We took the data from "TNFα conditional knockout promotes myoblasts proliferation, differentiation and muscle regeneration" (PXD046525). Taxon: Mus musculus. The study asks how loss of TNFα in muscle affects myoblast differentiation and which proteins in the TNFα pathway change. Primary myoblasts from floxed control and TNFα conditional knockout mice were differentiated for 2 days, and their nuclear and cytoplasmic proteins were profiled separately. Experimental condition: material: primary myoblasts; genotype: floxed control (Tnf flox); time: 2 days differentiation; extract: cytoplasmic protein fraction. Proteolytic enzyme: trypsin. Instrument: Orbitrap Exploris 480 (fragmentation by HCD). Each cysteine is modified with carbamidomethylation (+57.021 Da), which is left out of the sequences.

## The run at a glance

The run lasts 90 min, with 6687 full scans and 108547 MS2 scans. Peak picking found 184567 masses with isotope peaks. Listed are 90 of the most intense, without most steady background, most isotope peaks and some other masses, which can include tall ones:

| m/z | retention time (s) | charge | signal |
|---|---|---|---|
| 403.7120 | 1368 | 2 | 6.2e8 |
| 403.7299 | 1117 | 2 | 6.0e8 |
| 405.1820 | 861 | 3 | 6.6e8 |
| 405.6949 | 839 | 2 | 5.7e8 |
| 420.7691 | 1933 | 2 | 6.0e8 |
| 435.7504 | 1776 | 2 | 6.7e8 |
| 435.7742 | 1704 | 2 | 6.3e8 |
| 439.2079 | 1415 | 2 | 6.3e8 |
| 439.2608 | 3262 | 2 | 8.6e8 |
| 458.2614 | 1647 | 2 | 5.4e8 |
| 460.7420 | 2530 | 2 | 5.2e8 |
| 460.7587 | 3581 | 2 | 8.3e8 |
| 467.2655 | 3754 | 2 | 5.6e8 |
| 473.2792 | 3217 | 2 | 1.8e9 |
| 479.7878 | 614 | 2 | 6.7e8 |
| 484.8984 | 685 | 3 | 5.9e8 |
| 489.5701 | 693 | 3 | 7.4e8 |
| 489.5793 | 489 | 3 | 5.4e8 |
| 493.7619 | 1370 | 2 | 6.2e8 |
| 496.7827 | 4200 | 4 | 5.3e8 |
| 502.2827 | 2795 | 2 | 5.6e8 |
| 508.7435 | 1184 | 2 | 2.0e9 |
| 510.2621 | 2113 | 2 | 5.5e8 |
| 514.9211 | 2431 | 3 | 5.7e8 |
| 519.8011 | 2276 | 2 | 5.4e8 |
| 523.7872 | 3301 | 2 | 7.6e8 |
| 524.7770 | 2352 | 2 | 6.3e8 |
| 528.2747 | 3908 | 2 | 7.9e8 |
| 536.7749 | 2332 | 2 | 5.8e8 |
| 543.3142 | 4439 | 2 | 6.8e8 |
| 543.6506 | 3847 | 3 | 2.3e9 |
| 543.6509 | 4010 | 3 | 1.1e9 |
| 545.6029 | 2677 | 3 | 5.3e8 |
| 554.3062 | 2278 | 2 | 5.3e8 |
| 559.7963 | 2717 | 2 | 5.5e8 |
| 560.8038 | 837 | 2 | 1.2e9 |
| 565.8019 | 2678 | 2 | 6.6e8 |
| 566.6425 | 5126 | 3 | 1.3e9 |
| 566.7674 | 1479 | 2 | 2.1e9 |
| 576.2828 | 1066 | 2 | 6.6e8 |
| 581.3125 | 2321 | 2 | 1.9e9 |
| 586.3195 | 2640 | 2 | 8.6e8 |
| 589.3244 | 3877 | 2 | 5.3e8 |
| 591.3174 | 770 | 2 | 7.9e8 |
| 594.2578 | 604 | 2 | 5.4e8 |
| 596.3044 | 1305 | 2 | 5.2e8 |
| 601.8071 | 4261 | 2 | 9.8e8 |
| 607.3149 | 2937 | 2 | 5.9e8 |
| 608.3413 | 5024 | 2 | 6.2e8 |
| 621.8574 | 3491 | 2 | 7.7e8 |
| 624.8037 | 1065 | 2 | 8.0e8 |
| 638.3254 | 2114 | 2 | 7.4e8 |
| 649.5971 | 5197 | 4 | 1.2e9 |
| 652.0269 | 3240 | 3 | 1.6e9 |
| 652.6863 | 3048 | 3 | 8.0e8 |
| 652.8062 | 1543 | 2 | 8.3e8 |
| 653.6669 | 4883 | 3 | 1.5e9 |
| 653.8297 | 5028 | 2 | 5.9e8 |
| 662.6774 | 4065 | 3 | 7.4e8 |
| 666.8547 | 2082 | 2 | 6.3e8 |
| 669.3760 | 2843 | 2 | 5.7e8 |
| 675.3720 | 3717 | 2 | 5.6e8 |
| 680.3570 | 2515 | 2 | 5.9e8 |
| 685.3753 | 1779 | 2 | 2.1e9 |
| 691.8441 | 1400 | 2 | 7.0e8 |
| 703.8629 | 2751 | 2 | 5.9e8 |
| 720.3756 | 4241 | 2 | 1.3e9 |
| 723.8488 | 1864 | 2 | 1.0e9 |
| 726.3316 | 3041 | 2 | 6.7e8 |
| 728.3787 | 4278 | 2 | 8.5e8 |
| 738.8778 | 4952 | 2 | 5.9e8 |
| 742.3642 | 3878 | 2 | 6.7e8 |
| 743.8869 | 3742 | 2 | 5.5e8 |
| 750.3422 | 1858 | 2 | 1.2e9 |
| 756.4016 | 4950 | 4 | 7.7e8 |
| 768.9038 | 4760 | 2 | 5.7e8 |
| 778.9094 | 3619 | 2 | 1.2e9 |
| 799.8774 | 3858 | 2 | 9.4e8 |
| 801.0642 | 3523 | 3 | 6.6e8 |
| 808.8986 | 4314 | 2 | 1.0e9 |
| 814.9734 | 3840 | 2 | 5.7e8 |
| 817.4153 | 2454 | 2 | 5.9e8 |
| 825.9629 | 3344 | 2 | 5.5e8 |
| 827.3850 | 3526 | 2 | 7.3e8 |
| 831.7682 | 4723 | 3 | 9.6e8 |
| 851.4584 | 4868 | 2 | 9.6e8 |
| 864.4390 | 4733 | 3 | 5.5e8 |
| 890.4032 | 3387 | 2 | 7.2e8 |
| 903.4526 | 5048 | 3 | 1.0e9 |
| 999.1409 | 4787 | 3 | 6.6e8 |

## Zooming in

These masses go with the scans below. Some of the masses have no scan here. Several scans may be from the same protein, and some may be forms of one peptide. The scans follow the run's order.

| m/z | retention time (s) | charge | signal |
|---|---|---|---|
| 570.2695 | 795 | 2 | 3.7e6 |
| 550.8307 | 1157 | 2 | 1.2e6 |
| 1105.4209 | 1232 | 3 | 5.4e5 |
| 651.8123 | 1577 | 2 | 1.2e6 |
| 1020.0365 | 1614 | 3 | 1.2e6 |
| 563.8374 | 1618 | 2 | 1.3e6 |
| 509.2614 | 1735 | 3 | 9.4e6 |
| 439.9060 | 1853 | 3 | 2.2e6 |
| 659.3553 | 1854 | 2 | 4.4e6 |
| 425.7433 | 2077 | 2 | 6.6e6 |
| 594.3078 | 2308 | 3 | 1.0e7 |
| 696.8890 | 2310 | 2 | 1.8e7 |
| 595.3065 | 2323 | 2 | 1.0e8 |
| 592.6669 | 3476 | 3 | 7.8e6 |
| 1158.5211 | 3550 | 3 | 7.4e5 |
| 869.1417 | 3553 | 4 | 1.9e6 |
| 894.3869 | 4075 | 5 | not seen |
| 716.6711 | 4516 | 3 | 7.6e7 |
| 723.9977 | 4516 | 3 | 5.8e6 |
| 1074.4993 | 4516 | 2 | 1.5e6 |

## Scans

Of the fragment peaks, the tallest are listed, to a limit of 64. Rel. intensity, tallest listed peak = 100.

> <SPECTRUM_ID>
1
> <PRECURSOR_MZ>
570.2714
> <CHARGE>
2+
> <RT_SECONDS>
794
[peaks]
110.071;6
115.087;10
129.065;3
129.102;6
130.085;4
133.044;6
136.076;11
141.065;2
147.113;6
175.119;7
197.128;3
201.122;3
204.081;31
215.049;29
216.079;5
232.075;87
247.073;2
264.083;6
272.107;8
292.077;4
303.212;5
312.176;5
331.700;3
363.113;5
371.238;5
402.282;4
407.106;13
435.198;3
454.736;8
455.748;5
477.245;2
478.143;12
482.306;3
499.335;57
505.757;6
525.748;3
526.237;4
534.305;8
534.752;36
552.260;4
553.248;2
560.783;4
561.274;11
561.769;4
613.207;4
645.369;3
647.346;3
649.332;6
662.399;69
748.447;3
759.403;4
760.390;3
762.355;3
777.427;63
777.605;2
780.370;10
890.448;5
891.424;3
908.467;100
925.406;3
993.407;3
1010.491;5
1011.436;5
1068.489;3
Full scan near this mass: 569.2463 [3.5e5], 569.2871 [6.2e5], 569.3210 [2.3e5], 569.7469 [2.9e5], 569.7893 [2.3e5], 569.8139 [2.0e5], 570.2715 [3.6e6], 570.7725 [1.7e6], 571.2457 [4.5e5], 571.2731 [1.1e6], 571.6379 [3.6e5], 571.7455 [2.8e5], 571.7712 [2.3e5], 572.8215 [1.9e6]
Fragment annotation: {"y7": 908.467, "b2": 232.075, "y5": 662.399, "y6": 777.427, "y4": 499.335, "y8++": 534.752, "a2": 204.081, "internal CMD": 407.106, "b4": 478.143, "immonium Y": 136.076, "y7++": 454.736, "y1-H2O": 129.102, "y1": 147.113, "internal CM-CO": 264.083, "immonium C(cam)": 133.044, "y2": 303.212, "b3": 363.113, "y7-H2O": 890.448, "internal CM": 292.077, "y8-NH3++": 526.237, "y1-NH3": 130.085, "y3": 402.282, "y8": 1068.489, "y5++": 331.700, "y8-H2O++": 525.748, "internal PV": 197.128, "y4-NH3": 482.306, "y5-NH3": 645.369, "internal MD": 247.073}
Leading candidate: ACMDYPVRK
Probability: 99%
Also possible: nothing close
Protein: Pituitary tumor-transforming gene 1 protein-interacting protein (Pttg1ip, Q8R143)

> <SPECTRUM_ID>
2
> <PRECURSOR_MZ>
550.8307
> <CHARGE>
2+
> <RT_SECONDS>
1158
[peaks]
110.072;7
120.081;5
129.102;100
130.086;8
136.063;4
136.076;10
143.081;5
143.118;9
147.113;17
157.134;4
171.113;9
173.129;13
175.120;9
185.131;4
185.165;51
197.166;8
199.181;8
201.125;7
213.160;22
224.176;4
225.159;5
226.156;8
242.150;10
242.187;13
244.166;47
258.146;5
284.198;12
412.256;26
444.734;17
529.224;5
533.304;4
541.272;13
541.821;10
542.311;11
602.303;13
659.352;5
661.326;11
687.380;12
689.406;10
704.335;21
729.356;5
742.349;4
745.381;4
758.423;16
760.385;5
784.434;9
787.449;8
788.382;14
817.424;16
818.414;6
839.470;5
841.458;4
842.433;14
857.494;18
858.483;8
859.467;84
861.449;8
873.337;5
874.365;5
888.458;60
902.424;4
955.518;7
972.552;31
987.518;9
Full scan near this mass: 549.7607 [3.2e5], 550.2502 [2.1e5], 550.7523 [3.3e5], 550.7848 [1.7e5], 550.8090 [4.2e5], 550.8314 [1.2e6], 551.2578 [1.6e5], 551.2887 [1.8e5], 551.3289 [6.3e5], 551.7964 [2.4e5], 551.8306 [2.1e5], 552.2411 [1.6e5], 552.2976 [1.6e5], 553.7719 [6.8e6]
Fragment annotation: {"y1-H2O": 129.102, "y8": 859.467, "y2": 244.166, "y9": 972.552, "y4": 412.256, "b8": 857.494, "y1": 147.113, "y7": 758.423, "y8-NH3": 842.433, "b2": 242.187, "y6": 687.380, "prec-NH3++": 542.311, "b6": 689.406, "prec-H2O++": 541.821, "y2-H2O": 226.156, "y1-NH3": 130.086, "y9-NH3": 955.518, "immonium F": 120.081, "b8-H2O": 839.470, "b2-NH3": 225.159, "y8-H2O": 841.458, "b2-H2O": 224.176}
Leading candidate: KLTAFQPAPK
Probability: 90%
Also possible: nothing close
Protein: Pyrroline-5-carboxylate reductase 1, mitochondrial (Pycr1, Q922W5)

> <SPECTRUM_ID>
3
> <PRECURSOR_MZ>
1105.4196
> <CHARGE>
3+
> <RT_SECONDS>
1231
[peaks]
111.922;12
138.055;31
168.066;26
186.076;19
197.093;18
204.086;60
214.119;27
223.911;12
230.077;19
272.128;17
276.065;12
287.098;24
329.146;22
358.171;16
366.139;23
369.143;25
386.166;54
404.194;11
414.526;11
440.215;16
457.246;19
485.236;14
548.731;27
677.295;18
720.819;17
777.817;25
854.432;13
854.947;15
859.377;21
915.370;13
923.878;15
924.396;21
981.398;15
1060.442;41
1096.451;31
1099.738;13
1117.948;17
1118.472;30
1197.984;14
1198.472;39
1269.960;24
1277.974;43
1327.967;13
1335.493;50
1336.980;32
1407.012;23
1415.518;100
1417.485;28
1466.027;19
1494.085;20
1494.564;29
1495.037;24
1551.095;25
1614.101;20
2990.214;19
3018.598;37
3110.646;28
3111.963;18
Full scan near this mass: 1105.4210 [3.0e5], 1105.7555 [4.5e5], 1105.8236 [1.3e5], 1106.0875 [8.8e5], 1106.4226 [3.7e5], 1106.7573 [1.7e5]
Fragment annotation: {"y23++": 1415.518, "b4": 386.166, "y22++": 1335.493, "y21++": 1277.974, "y18++": 1060.442, "y8": 1096.451, "y8++": 548.731, "b2": 214.119, "b4-NH3": 369.143, "y26++": 1551.095, "internal NDG": 287.098, "y23-NH3++": 1407.012, "b3": 329.146, "y14++": 859.377, "internal ND": 230.077, "b2-NH3": 197.093, "y11++": 677.295, "y19++": 1117.948, "y12++": 720.819, "a4": 358.171, "y16++": 981.398, "y15++": 923.878, "b5": 485.236, "y20++": 1197.984, "prec-NH3+++": 1099.738, "y15-NH3++": 915.370, "internal CD": 276.065, "y6++": 404.194}
Leading candidate: VNDGVCDCCDGTDEYNSGTVCENTCREK
Probability: 99%
Also possible: nothing close
Protein: Glucosidase 2 subunit beta (Prkcsh, O08795)

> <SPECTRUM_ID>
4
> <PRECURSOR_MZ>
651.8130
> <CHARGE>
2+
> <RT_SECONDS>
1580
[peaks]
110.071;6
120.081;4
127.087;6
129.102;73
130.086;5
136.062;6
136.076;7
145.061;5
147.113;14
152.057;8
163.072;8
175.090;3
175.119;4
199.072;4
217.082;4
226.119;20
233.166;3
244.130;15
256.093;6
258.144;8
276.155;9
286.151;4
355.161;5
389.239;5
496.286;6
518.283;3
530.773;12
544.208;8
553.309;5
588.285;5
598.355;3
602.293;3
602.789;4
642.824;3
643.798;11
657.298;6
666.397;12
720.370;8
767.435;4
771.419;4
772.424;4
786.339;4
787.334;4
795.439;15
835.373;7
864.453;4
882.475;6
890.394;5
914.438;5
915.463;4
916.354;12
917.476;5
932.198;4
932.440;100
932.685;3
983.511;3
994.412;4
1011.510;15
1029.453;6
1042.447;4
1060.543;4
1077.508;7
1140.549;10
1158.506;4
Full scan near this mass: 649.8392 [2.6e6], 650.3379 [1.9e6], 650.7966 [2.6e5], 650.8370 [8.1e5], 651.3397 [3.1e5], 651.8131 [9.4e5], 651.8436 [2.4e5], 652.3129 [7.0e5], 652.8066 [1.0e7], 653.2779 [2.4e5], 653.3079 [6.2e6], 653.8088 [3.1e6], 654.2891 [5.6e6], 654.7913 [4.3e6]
Fragment annotation: {"b7": 795.439, "b9": 1011.510, "b6": 666.397, "b10": 1140.549, "y2": 163.072, "b4": 496.286, "b8": 882.475, "y2-H2O": 145.061, "b5": 553.309, "b8-H2O": 864.453, "b2": 286.151, "a9": 983.511}
Leading candidate: REPLGLESEEGS
Probability: 99%
Also possible: nothing close
Protein: E3 ubiquitin-protein ligase RNF25 (Rnf25, Q9QZR0)

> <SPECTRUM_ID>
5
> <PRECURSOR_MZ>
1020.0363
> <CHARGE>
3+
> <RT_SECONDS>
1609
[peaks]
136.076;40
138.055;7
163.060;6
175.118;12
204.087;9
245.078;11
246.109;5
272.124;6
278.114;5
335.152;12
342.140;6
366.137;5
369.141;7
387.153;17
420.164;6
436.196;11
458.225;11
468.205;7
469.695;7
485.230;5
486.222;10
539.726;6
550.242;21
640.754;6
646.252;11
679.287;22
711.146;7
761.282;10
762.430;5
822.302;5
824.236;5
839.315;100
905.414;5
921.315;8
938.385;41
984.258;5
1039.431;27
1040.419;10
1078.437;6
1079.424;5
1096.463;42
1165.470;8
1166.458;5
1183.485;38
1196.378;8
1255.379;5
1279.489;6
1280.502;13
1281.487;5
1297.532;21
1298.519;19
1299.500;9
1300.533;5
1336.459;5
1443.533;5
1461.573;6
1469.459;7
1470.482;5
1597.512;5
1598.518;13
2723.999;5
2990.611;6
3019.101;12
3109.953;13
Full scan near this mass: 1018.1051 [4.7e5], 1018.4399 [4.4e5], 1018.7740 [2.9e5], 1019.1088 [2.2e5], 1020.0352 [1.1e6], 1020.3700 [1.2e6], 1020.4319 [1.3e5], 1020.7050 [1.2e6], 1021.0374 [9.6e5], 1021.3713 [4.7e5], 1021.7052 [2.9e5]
Fragment annotation: {"y6": 839.315, "y9": 1096.463, "y7": 938.385, "immonium Y": 136.076, "y10": 1183.485, "y8": 1039.431, "y5": 679.287, "y11": 1297.532, "y4": 550.242, "b4": 387.153, "b14": 1598.518, "y11-NH3": 1280.502, "y2": 335.152, "y1": 175.118, "a5": 458.225, "internal DE": 245.078, "b6": 646.252, "y3": 436.196, "b5": 486.222, "b7": 761.282, "b10": 1196.378, "y10-H2O": 1165.470, "b8": 921.315, "b4-H2O": 369.141, "y7++": 469.695, "b13": 1469.459, "b5-H2O": 468.205, "y6++": 420.164, "y9-H2O": 1078.437, "y11-NH3++": 640.754, "internal DGV": 272.124, "y9-H2O++": 539.726, "y10-NH3": 1166.458, "y6-NH3": 822.302, "internal SGT": 246.109, "internal YN": 278.114, "y9-NH3": 1079.424, "y22++": 1336.459}
Leading candidate: VN(+0.98)DGVCDCCDGTDEYNSGTVCENTCR
Probability: 95%
Also possible: nothing close
Protein: Glucosidase 2 subunit beta (Prkcsh, O08795)

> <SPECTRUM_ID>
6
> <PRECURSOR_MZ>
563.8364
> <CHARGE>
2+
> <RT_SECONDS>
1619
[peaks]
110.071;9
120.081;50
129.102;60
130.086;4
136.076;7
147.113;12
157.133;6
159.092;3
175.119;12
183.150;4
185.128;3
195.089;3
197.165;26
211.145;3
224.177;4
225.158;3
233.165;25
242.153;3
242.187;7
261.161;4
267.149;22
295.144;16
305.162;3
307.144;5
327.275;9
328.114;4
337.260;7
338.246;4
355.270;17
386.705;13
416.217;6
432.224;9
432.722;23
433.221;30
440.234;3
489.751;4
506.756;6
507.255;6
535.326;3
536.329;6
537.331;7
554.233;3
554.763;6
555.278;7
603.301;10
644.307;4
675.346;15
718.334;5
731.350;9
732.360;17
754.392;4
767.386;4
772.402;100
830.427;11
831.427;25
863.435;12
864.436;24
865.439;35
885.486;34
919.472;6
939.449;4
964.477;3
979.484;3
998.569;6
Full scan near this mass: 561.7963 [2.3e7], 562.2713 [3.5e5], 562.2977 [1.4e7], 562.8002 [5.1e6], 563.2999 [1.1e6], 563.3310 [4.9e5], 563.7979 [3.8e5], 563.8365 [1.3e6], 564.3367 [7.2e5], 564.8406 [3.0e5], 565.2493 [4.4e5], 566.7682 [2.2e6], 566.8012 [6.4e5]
Fragment annotation: {"y7": 772.402, "y1-H2O": 129.102, "y8": 885.486, "b3": 355.270, "y6": 675.346, "y7++": 386.705, "y1": 147.113, "a3": 327.275, "b3-H2O": 337.260, "b2": 242.187, "y4": 507.255, "y9": 998.569, "y2": 307.144, "y7-H2O": 754.392, "y1-NH3": 130.086, "b3-NH3": 338.246, "b2-H2O": 224.177, "b2-NH3": 225.158}
Leading candidate: KILPPASLCK
Probability: 99%
Also possible: nothing close
Protein: Pituitary tumor-transforming gene 1 protein-interacting protein (Pttg1ip, Q8R143)

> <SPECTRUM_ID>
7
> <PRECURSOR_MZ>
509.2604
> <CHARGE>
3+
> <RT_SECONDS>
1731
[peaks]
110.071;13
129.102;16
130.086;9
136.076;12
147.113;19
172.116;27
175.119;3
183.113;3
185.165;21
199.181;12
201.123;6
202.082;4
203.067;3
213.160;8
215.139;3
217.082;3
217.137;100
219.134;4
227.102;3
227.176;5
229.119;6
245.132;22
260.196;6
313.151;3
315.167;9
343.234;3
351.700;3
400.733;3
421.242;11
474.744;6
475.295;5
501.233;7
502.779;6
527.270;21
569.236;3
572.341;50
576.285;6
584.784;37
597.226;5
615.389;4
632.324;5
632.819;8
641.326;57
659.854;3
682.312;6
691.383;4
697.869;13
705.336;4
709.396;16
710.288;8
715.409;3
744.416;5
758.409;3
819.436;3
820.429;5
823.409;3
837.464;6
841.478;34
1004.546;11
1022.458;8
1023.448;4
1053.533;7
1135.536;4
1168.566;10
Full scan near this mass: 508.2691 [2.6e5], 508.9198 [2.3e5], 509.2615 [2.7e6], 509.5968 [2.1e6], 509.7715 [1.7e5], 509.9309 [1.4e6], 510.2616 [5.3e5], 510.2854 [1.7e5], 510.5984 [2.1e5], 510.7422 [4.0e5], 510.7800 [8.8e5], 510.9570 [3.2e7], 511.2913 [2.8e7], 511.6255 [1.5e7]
Fragment annotation: {"a2": 217.137, "y11++": 641.326, "y5": 572.341, "y10++": 584.784, "b2": 245.132, "y9++": 527.270, "y1": 147.113, "y6": 709.396, "y1-H2O": 129.102, "y12++": 697.869, "immonium H": 110.071, "internal LL-CO": 199.181, "y10": 1168.566, "y1-NH3": 130.086, "y11-NH3++": 632.819, "y9": 1053.533, "internal LD-CO": 201.123, "internal LD": 229.119, "y7": 837.464, "y2": 260.196, "y11-H2O++": 632.324, "internal LL": 227.176, "y7-NH3": 820.429, "y6-H2O": 691.383, "internal PSQ": 313.151, "internal DS": 203.067, "internal SE": 217.082}
Leading candidate: MLLDSEQHPSQLK
Probability: 99%
Also possible: nothing close
Protein: Pyrroline-5-carboxylate reductase 1, mitochondrial (Pycr1, Q922W5)

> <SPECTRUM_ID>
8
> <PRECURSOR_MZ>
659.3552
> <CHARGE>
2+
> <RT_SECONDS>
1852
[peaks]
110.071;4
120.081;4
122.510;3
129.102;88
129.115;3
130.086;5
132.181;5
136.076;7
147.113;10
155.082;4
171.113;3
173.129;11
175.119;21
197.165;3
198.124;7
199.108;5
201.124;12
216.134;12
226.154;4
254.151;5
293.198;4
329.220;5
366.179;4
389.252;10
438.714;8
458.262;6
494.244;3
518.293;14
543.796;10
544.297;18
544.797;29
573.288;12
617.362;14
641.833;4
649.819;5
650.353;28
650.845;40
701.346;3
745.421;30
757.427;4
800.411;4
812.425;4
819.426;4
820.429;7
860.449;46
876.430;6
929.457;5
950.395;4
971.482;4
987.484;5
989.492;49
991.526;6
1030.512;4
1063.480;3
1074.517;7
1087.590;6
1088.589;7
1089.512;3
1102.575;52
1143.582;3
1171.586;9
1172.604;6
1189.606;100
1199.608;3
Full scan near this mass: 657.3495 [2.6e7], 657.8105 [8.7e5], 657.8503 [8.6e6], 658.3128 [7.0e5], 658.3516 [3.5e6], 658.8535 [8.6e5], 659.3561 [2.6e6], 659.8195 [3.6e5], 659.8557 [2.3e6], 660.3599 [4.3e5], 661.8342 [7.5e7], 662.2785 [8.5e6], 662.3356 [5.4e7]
Fragment annotation: {"y10": 1189.606, "y9": 1102.575, "y8": 989.492, "y7": 860.449, "prec-NH3++": 650.845, "y6": 745.421, "prec-H2O++": 650.353, "y1": 175.119, "y5": 617.362, "y4": 518.293, "b2": 216.134, "b5": 573.288, "internal SL": 201.124, "internal SL-CO": 173.129, "y3": 389.252, "y10-H2O": 1171.586, "b2-H2O": 198.124, "b4": 458.262, "b2-NH3": 199.108, "b8": 929.457, "b3": 329.220, "b7": 800.411, "y8-H2O": 971.482, "b9": 1030.512, "immonium R": 129.115, "b6": 701.346, "b10": 1143.582}
Leading candidate: KSLEDQVETLR
Probability: 99%
Also possible: nothing close
Protein: Glucosidase 2 subunit beta (Prkcsh, O08795)

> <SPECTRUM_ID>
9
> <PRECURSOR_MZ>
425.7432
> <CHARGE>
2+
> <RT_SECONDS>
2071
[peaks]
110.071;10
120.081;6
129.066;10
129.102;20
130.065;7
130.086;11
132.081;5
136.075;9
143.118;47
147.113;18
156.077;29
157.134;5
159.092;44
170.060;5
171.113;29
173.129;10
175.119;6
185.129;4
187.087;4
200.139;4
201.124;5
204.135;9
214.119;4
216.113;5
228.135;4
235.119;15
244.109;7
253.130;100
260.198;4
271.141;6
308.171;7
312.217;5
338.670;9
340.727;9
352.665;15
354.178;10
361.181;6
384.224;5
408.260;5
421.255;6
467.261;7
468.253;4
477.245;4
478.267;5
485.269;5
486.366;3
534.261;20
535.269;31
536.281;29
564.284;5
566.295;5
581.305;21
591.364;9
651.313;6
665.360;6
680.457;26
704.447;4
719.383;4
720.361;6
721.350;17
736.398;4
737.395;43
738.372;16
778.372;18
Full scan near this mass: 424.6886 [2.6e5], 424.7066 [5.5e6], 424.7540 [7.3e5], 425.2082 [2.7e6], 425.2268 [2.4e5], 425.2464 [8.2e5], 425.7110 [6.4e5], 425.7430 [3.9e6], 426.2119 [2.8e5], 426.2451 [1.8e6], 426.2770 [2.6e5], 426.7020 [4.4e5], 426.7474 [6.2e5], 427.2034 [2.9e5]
Fragment annotation: {"y2": 253.130, "a2": 143.118, "y7": 737.395, "b2": 171.113, "y1": 156.077, "y5": 581.305, "y2-H2O": 235.119, "immonium H": 110.071, "y3": 354.178, "y4": 467.261, "internal GVN": 271.141, "b4": 384.224, "y7-H2O": 719.383}
Leading candidate: IGVNLTPH
Probability: 99%
Also possible: nothing close
Protein: Pyrroline-5-carboxylate reductase 1, mitochondrial (Pycr1, Q922W5)

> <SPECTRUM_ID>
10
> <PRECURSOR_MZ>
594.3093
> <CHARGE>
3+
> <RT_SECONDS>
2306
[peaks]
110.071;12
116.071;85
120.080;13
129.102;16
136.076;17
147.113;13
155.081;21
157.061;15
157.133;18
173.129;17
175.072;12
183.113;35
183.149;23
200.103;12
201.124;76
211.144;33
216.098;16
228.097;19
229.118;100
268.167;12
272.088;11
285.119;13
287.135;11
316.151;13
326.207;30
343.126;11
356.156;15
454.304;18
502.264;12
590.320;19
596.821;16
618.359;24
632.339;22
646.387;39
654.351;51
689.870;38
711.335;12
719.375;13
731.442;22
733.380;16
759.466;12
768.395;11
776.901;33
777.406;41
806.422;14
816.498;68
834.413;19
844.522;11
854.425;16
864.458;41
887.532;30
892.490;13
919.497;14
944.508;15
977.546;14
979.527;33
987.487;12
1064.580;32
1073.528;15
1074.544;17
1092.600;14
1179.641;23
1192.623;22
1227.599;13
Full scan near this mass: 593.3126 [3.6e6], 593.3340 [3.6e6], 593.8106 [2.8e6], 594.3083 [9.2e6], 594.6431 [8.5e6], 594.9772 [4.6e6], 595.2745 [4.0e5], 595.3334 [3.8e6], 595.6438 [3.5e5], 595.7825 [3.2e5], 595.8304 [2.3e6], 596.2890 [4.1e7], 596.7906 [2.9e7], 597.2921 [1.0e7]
Fragment annotation: {"b2": 229.118, "y1": 116.071, "a2": 201.124, "y13++": 654.351, "y16++ 13C": 777.406, "y14++": 689.870, "y16++": 776.901, "y9": 979.527, "y2-H2O": 211.144, "y3": 326.207, "y11": 1179.641, "y11++": 590.320, "y17++": 834.413, "y4": 454.304, "internal SAG": 216.098, "y15++": 733.380, "internal SS-H2O": 157.061, "y10": 1092.600, "b3": 316.151, "y8": 892.490, "immonium H": 110.071, "internal SS": 175.072, "internal AGA": 200.103, "internal SAGA": 287.135, "y16-NH3++": 768.395}
Leading candidate: LDSSAGASLSSDHVKPLP
Probability: 99%
Also possible: nothing close
Protein: Pyrroline-5-carboxylate reductase 1, mitochondrial (Pycr1, Q922W5)

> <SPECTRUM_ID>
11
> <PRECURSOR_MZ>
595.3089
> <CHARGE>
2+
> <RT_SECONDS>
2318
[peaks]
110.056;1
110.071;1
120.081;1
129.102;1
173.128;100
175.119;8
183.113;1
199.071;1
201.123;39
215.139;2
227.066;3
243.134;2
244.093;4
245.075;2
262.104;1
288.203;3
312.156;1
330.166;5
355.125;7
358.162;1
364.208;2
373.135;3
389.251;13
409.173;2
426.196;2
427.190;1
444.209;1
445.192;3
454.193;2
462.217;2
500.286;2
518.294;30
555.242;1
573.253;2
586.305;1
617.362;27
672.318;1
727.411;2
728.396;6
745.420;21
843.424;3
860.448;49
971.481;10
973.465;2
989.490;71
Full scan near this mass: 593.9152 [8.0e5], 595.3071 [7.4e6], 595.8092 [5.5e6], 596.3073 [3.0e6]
Against scan 8, this peptide measures about 128.09 Da lighter. Recurring here: scan 8's y1, y3, y4, y5, y6, y7 and y8. Moved by the same mass: scan 8's b3 to 201.123 (b2 here), b4 to 330.166 (b3 here), b5 to 445.192 (b4 here), b6 to 573.253 (b5 here), b7 to 672.318 (b6 here).
Fragment annotation: {"a2": 173.128, "y8": 989.490, "y7": 860.448, "b2": 201.123, "y4": 518.294, "y5": 617.362, "y6": 745.420, "y3": 389.251, "y8-H2O": 971.481, "y1": 175.119, "internal EDQ-H2O": 355.125, "y6-NH3": 728.396, "b3": 330.166, "internal DQ": 244.093, "internal ED-H2O": 227.066, "internal EDQ": 373.135, "y2": 288.203, "b4": 445.192, "y7-NH3": 843.424, "b5": 573.253, "internal TL": 215.139, "internal LE": 243.134, "y4-H2O": 500.286, "internal ED": 245.075, "y6-H2O": 727.411, "y6-H2O++": 364.208, "b5-H2O": 555.242, "prec-H2O++": 586.305, "b6": 672.318, "b3-H2O": 312.156, "internal LED": 358.162, "b2-H2O": 183.113}
Leading candidate: SLEDQVETLR
Probability: 99%
Also possible: nothing close
Protein: Glucosidase 2 subunit beta (Prkcsh, O08795)

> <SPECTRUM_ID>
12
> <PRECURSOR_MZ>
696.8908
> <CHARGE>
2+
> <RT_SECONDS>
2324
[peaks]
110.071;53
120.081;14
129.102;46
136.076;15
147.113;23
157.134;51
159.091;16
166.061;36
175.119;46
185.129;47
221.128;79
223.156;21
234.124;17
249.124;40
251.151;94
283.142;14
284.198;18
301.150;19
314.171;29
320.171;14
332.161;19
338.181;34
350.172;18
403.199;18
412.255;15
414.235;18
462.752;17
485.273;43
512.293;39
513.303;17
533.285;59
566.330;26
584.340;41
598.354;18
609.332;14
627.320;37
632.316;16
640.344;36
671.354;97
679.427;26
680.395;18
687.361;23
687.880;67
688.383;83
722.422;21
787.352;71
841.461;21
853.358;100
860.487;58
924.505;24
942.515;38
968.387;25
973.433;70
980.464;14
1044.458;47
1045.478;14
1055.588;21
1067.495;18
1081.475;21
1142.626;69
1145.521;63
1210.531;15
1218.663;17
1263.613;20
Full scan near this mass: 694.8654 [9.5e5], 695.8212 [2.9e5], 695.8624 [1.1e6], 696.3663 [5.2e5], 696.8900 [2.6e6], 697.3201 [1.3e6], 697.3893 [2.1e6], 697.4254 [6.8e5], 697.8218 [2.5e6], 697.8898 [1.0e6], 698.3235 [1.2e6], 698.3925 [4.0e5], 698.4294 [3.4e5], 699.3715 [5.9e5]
Fragment annotation: {"y6": 671.354, "b2": 251.151, "prec-NH3++": 688.383, "y11": 1142.626, "prec-H2O++": 687.880, "immonium H": 110.071, "y1-H2O": 129.102, "b10-H2O++": 485.273, "y9": 942.515, "y12++": 640.344, "b3": 338.181, "y9-H2O": 924.505, "y1": 147.113, "b7": 722.422, "y8": 841.461, "y10": 1055.588, "a2": 223.156, "y9-H2O++": 462.752, "b6": 609.332, "b3-H2O": 320.171}
Leading candidate: IHSITGLPPAMQK
Probability: 99%
Also possible: nothing close
Protein: Ubiquitin domain-containing protein UBFD1 (Ubfd1, Q78JW9)

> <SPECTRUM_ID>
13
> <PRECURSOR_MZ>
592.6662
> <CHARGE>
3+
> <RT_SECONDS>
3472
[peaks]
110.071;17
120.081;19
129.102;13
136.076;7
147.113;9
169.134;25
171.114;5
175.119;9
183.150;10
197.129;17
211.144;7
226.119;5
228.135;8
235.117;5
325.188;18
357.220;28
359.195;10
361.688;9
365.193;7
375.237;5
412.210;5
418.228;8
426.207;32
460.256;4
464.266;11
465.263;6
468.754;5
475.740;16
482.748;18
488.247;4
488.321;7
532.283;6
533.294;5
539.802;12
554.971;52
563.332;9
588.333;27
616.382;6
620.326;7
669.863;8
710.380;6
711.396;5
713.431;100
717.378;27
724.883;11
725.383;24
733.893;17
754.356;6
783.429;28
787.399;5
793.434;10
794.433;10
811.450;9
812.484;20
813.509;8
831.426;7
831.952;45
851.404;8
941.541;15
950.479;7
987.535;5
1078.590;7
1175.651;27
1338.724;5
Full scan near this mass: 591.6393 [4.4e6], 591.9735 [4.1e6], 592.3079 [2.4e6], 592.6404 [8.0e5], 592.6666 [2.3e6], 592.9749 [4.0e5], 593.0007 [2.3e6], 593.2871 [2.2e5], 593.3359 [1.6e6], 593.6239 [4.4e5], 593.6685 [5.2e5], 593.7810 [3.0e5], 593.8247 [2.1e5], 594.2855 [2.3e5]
Fragment annotation: {"y6": 713.431, "y14+++": 554.971, "y14++": 831.952, "y6++": 357.220, "y13++": 783.429, "y10": 1175.651, "y10++": 588.333, "internal PV-CO": 169.134, "y12-NH3++": 725.383, "b8++": 482.748, "internal PVQ": 325.188, "internal PV": 197.129, "y12++": 733.893, "immonium H": 110.071, "y8": 941.541, "y9++": 539.802, "y12-H2O++": 724.883, "a2": 183.150, "y1": 175.119, "b7++": 418.228, "y11++": 669.863, "immonium Y": 136.076, "y9": 1078.590, "b2": 211.144, "y4": 488.321, "b9++": 532.283, "y5": 616.382, "y3": 375.237, "y11": 1338.724, "internal PQ": 226.119}
Leading candidate: IPVQYPHEVPQISIR
Probability: 99%
Also possible: nothing close
Protein: E3 ubiquitin-protein ligase RNF25 (Rnf25, Q9QZR0)
Apparently also in the isolation window: NLHVVFTMNPSSEGLK (3+), giving y1 147.113, b2 228.135, b3 365.193, b4 464.266, y5 533.294, b5 563.332, y6 620.326, y7 717.378, b7 811.450, y8 831.426

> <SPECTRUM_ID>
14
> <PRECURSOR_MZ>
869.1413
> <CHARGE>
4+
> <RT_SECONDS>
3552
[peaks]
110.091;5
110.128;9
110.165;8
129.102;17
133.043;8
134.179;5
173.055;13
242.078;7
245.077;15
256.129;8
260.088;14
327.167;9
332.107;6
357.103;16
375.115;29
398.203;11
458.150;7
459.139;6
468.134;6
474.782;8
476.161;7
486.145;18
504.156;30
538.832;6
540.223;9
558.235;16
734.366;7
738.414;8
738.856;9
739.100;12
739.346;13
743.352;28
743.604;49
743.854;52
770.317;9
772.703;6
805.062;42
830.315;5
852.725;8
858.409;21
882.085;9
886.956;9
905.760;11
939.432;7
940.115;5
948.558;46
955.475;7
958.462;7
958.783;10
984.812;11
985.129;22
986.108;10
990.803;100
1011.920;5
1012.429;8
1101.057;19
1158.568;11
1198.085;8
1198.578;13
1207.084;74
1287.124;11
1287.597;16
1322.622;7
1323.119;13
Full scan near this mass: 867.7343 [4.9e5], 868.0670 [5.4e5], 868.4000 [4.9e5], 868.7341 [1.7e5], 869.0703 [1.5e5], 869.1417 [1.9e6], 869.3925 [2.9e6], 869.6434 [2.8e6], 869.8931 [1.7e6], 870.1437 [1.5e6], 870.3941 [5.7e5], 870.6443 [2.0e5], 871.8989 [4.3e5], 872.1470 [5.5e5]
Fragment annotation: {"y27+++": 990.803, "y21++": 1207.084, "y8": 948.558, "y21+++": 805.062, "b5": 504.156, "b4": 375.115, "y22+++": 858.409, "y19++": 1101.057, "b5-H2O": 486.145, "internal PGTAAC": 558.235, "b4-H2O": 357.103, "internal DE": 245.077, "b3": 260.088, "y21-NH3++": 1198.578, "y23++ 13C": 1323.119, "b2": 173.055, "y24+++": 905.760, "y20++": 1158.568, "y22++": 1287.124, "internal PGTAA": 398.203, "internal PGTA": 327.167, "y15++": 886.956, "y23+++": 882.085, "internal PGT": 256.129, "y21-H2O++": 1198.085, "y8++": 474.782, "immonium C(cam)": 133.043, "y6": 738.414, "y19+++": 734.366, "y16++": 955.475, "a5": 476.161, "y23++": 1322.622, "y25+++": 939.432, "b3-H2O": 242.078, "y26+++": 958.462, "y20+++": 772.703, "y9++": 538.832, "internal SDE": 332.107, "b9": 830.315}
Leading candidate: DGSDEPGTAACPN(+0.98)GSFHCTNTGYKPLYILSSR
Probability: 98%
Also possible: nothing close
Protein: Glucosidase 2 subunit beta (Prkcsh, O08795)

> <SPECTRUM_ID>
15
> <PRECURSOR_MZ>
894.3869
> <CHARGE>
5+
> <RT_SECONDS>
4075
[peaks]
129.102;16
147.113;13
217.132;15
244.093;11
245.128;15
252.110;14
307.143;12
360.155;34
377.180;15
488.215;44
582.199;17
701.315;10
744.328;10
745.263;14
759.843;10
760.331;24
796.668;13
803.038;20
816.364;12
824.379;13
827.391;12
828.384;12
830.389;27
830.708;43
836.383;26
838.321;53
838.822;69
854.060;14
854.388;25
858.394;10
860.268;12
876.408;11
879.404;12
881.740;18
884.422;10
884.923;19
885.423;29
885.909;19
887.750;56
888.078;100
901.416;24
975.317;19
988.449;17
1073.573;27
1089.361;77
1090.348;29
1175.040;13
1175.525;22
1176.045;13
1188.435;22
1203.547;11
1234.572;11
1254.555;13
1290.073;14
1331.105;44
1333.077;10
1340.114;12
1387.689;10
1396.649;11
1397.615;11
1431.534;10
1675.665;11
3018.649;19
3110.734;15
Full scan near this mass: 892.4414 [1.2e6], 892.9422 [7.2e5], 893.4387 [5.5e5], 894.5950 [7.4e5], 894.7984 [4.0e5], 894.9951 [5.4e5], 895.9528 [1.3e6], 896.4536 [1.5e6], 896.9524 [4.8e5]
Fragment annotation: {"y8": 1089.361, "y13++ 13C": 838.822, "y13++": 838.321, "internal PFDQ": 488.215, "b24-H2O++": 1331.105, "internal PFD": 360.155, "b22+++": 836.383, "y9": 1188.435, "y7": 975.317, "y4": 582.199, "a2": 129.102, "y5": 745.263, "y1": 147.113, "b11-NH3": 1254.555, "b20++": 1175.040, "y2": 307.143, "b24++": 1340.114, "y13": 1675.665, "b21++": 1203.547, "b25++": 1396.649, "b13++": 744.328, "y11": 1431.534}
Leading candidate: GVSLSNHHFYEESKPFTCLDGTATIPFDQVNDDYCDCK with an M+1 precursor
Probability: 50%
Also possible: GVSLSN(+0.98)HHFYEESKPFTCLDGTATIPFDQVNDDYCDCK (25%)
Protein: Glucosidase 2 subunit beta (Prkcsh, O08795), if the peptide is right

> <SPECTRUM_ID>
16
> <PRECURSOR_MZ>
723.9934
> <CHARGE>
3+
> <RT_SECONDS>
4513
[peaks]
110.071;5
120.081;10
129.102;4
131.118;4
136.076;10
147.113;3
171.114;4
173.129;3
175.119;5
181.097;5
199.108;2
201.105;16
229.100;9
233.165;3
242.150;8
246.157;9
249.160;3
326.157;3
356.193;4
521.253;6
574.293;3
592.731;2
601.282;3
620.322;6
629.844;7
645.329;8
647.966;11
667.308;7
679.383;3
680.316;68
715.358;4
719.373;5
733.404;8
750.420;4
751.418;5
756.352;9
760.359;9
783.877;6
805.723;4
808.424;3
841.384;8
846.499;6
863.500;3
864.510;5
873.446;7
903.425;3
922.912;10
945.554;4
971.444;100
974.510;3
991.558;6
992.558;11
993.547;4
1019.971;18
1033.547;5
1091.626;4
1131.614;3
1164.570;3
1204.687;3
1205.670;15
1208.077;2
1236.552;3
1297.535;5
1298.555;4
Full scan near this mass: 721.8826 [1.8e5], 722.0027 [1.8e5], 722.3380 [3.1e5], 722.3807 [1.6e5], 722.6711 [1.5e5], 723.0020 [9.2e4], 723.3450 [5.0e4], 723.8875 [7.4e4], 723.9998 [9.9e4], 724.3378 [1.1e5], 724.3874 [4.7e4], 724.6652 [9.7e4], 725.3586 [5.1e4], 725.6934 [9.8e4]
Fragment annotation: {"y17++": 971.444, "y18+++": 680.316, "y18++": 1019.971, "a2": 201.105, "y17+++": 647.966, "y16++": 922.912, "immonium Y": 136.076, "b2": 229.100, "y7": 760.359, "y2": 246.157, "y6": 645.329, "y15++": 841.384, "y8": 873.446, "y14++": 783.877, "b11": 1297.535, "y1": 175.119, "b3": 326.157, "y5": 574.293}
Leading candidate: MPPYDEETQAIIDAAQEAR with a sodium ion in place of a proton (+21.982 Da); the site is not settled
Probability: 90%
Also possible: nothing close
Protein: Glucosidase 2 subunit beta (Prkcsh, O08795)

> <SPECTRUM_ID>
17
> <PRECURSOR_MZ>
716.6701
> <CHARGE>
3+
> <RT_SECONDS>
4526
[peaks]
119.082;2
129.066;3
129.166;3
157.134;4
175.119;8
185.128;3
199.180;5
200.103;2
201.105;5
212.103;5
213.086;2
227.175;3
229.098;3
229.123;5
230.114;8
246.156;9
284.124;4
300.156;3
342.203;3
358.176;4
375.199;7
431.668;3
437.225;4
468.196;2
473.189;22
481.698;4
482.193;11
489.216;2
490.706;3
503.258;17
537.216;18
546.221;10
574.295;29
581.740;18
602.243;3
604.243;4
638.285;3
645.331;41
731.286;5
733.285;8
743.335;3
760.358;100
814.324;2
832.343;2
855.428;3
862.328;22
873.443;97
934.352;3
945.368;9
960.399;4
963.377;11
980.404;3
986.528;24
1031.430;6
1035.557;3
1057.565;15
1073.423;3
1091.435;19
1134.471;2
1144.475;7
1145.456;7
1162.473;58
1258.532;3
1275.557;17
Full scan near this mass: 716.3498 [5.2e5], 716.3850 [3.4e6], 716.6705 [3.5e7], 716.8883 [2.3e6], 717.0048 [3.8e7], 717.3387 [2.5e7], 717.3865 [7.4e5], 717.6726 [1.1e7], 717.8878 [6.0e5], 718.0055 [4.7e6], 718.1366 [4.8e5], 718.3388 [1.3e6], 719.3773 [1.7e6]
Compared with scan 16, this peptide measures about 21.97 Da lighter. Recurring here: scan 16's b2, y1, y2, y5, y6, y7 and y8. Moved by the same mass: scan 16's b11 to 1275.557.
Fragment annotation: {"y7": 760.358, "y8": 873.443, "b10": 1162.473, "y6": 645.331, "y5": 574.295, "y9": 986.528, "b7": 862.328, "b9": 1091.435, "y4": 503.258, "b11": 1275.557, "y10": 1057.565, "b8": 963.377, "y2": 246.156, "b8-H2O": 945.368, "internal TQ": 230.114, "b6": 733.285, "y1": 175.119, "y3": 375.199, "internal II-CO": 199.180, "internal TQ-H2O": 212.103, "a2": 201.105, "internal PPYDEE": 731.286, "internal AI-CO": 157.134, "b5": 604.243, "y8++": 437.225, "y3-NH3": 358.176, "y7-NH3": 743.335, "internal IID": 342.203, "b11-NH3": 1258.532, "b9-H2O": 1073.423, "internal PPYDE": 602.243, "internal IDA": 300.156, "internal II": 227.175, "b2": 229.098, "y8-H2O": 855.428, "internal AI": 185.128, "internal QA": 200.103, "a10": 1134.471, "b4": 489.216}
Leading candidate: MPPYDEETQAIIDAAQEAR
Probability: 95%
Also possible: PMPYDEETQAIIDAAQEAR (5%)
Protein: Glucosidase 2 subunit beta (Prkcsh, O08795)

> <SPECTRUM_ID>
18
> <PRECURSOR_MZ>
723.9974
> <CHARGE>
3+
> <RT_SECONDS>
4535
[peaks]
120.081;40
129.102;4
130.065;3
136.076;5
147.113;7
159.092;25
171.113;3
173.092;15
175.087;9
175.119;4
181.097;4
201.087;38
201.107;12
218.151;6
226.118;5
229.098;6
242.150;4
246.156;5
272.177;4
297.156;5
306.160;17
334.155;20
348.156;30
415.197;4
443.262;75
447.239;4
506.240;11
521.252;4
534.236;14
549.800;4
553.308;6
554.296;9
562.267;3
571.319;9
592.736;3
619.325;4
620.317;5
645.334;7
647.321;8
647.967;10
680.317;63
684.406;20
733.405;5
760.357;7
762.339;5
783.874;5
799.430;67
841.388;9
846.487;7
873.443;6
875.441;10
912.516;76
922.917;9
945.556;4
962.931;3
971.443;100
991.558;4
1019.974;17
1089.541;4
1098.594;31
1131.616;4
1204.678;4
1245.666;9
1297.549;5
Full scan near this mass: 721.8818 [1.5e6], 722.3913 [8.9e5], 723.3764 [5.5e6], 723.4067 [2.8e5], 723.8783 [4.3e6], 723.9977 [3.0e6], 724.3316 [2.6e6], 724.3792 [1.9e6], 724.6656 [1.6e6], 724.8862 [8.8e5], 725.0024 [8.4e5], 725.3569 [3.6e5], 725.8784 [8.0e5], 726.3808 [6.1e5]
Same precursor as scan 16 and at about the same time. A modification may sit on another residue here, which would move the fragments between the two sites. The peaks in common include scan 16's y8, y14++, y15++, y16++, y17++, y17+++, y18++ and y18+++.
Fragment annotation: {"y17++": 971.443, "y18+++": 680.317, "y18++": 1019.974, "a2": 201.107, "y17+++": 647.967, "y15++": 841.388, "y16++": 922.917, "y7": 760.357, "y6": 645.334, "y8": 873.443, "b2": 229.098, "y2": 246.156, "y14++": 783.874, "b11": 1297.549, "immonium Y": 136.076, "y1": 175.119, "y17-NH3++": 962.931}
Leading candidate: MPPYDEETQAIIDAAQEAR, carrying a sodium ion in place of a proton (+21.982 Da) at an undetermined site
Probability: 90%
Also possible: nothing close
Protein: Glucosidase 2 subunit beta (Prkcsh, O08795)

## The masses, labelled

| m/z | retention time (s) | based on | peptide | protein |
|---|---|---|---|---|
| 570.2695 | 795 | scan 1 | ACMDYPVRK | Pttg1ip |
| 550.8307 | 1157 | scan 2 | KLTAFQPAPK | Pycr1 |
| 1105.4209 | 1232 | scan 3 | VNDGVCDCCDGTDEYNSGTVCENTCREK | Prkcsh |
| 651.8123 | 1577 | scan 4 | REPLGLESEEGS | Rnf25 |
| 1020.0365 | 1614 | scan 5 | VN(+0.98)DGVCDCCDGTDEYNSGTVCENTCR | Prkcsh |
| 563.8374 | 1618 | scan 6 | KILPPASLCK | Pttg1ip |
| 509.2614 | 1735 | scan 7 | MLLDSEQHPSQLK | Pycr1 |
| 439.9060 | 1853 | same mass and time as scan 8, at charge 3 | KSLEDQVETLR | Prkcsh |
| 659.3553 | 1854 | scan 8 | KSLEDQVETLR | Prkcsh |
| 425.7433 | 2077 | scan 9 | IGVNLTPH | Pycr1 |
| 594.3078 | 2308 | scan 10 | LDSSAGASLSSDHVKPLP | Pycr1 |
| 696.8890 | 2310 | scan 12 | IHSITGLPPAMQK | Ubfd1 |
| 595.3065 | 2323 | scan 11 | SLEDQVETLR | Prkcsh |
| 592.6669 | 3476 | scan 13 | IPVQYPHEVPQISIR | Rnf25 |
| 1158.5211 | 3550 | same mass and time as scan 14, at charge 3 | DGSDEPGTAACPN(+0.98)GSFHCTNTGYKPLYILSSR | Prkcsh |
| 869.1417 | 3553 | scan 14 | DGSDEPGTAACPN(+0.98)GSFHCTNTGYKPLYILSSR | Prkcsh |
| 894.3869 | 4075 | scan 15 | GVSLSNHHFYEESKPFTCLDGTATIPFDQVNDDYCDCK with an M+1 precursor (only a guess) | Prkcsh, if the peptide is right |
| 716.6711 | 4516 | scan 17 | MPPYDEETQAIIDAAQEAR | Prkcsh |
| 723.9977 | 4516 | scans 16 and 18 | MPPYDEETQAIIDAAQEAR plus a sodium ion in place of a proton (+21.982 Da), site not determined | Prkcsh |
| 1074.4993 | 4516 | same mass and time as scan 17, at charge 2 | MPPYDEETQAIIDAAQEAR | Prkcsh |

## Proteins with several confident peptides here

- Scans 1 and 6: 2 peptides of Pituitary tumor-transforming gene 1 protein-interacting protein (Pttg1ip, Q8R143). These scans cover residues 62-79 of its 174 residues.
- Scans 2, 7, 9 and 10: 4 peptides of Pyrroline-5-carboxylate reductase 1, mitochondrial (Pycr1, Q922W5). These scans cover residues 48-55, 107-116, 216-228 and 292-309 of its 309 residues.
- Scans 3, 5, 8, 11, 14, 16, 17 and 18: 6 peptides of Glucosidase 2 subunit beta (Prkcsh, O08795). These scans cover residues 60-119, 167-177 and 349-367 of its 521 residues. Scan 15 may belong here too.
- Scans 4 and 13: 2 peptides of E3 ubiquitin-protein ligase RNF25 (Rnf25, Q9QZR0). These scans cover residues 69-83 and 445-456 of its 456 residues.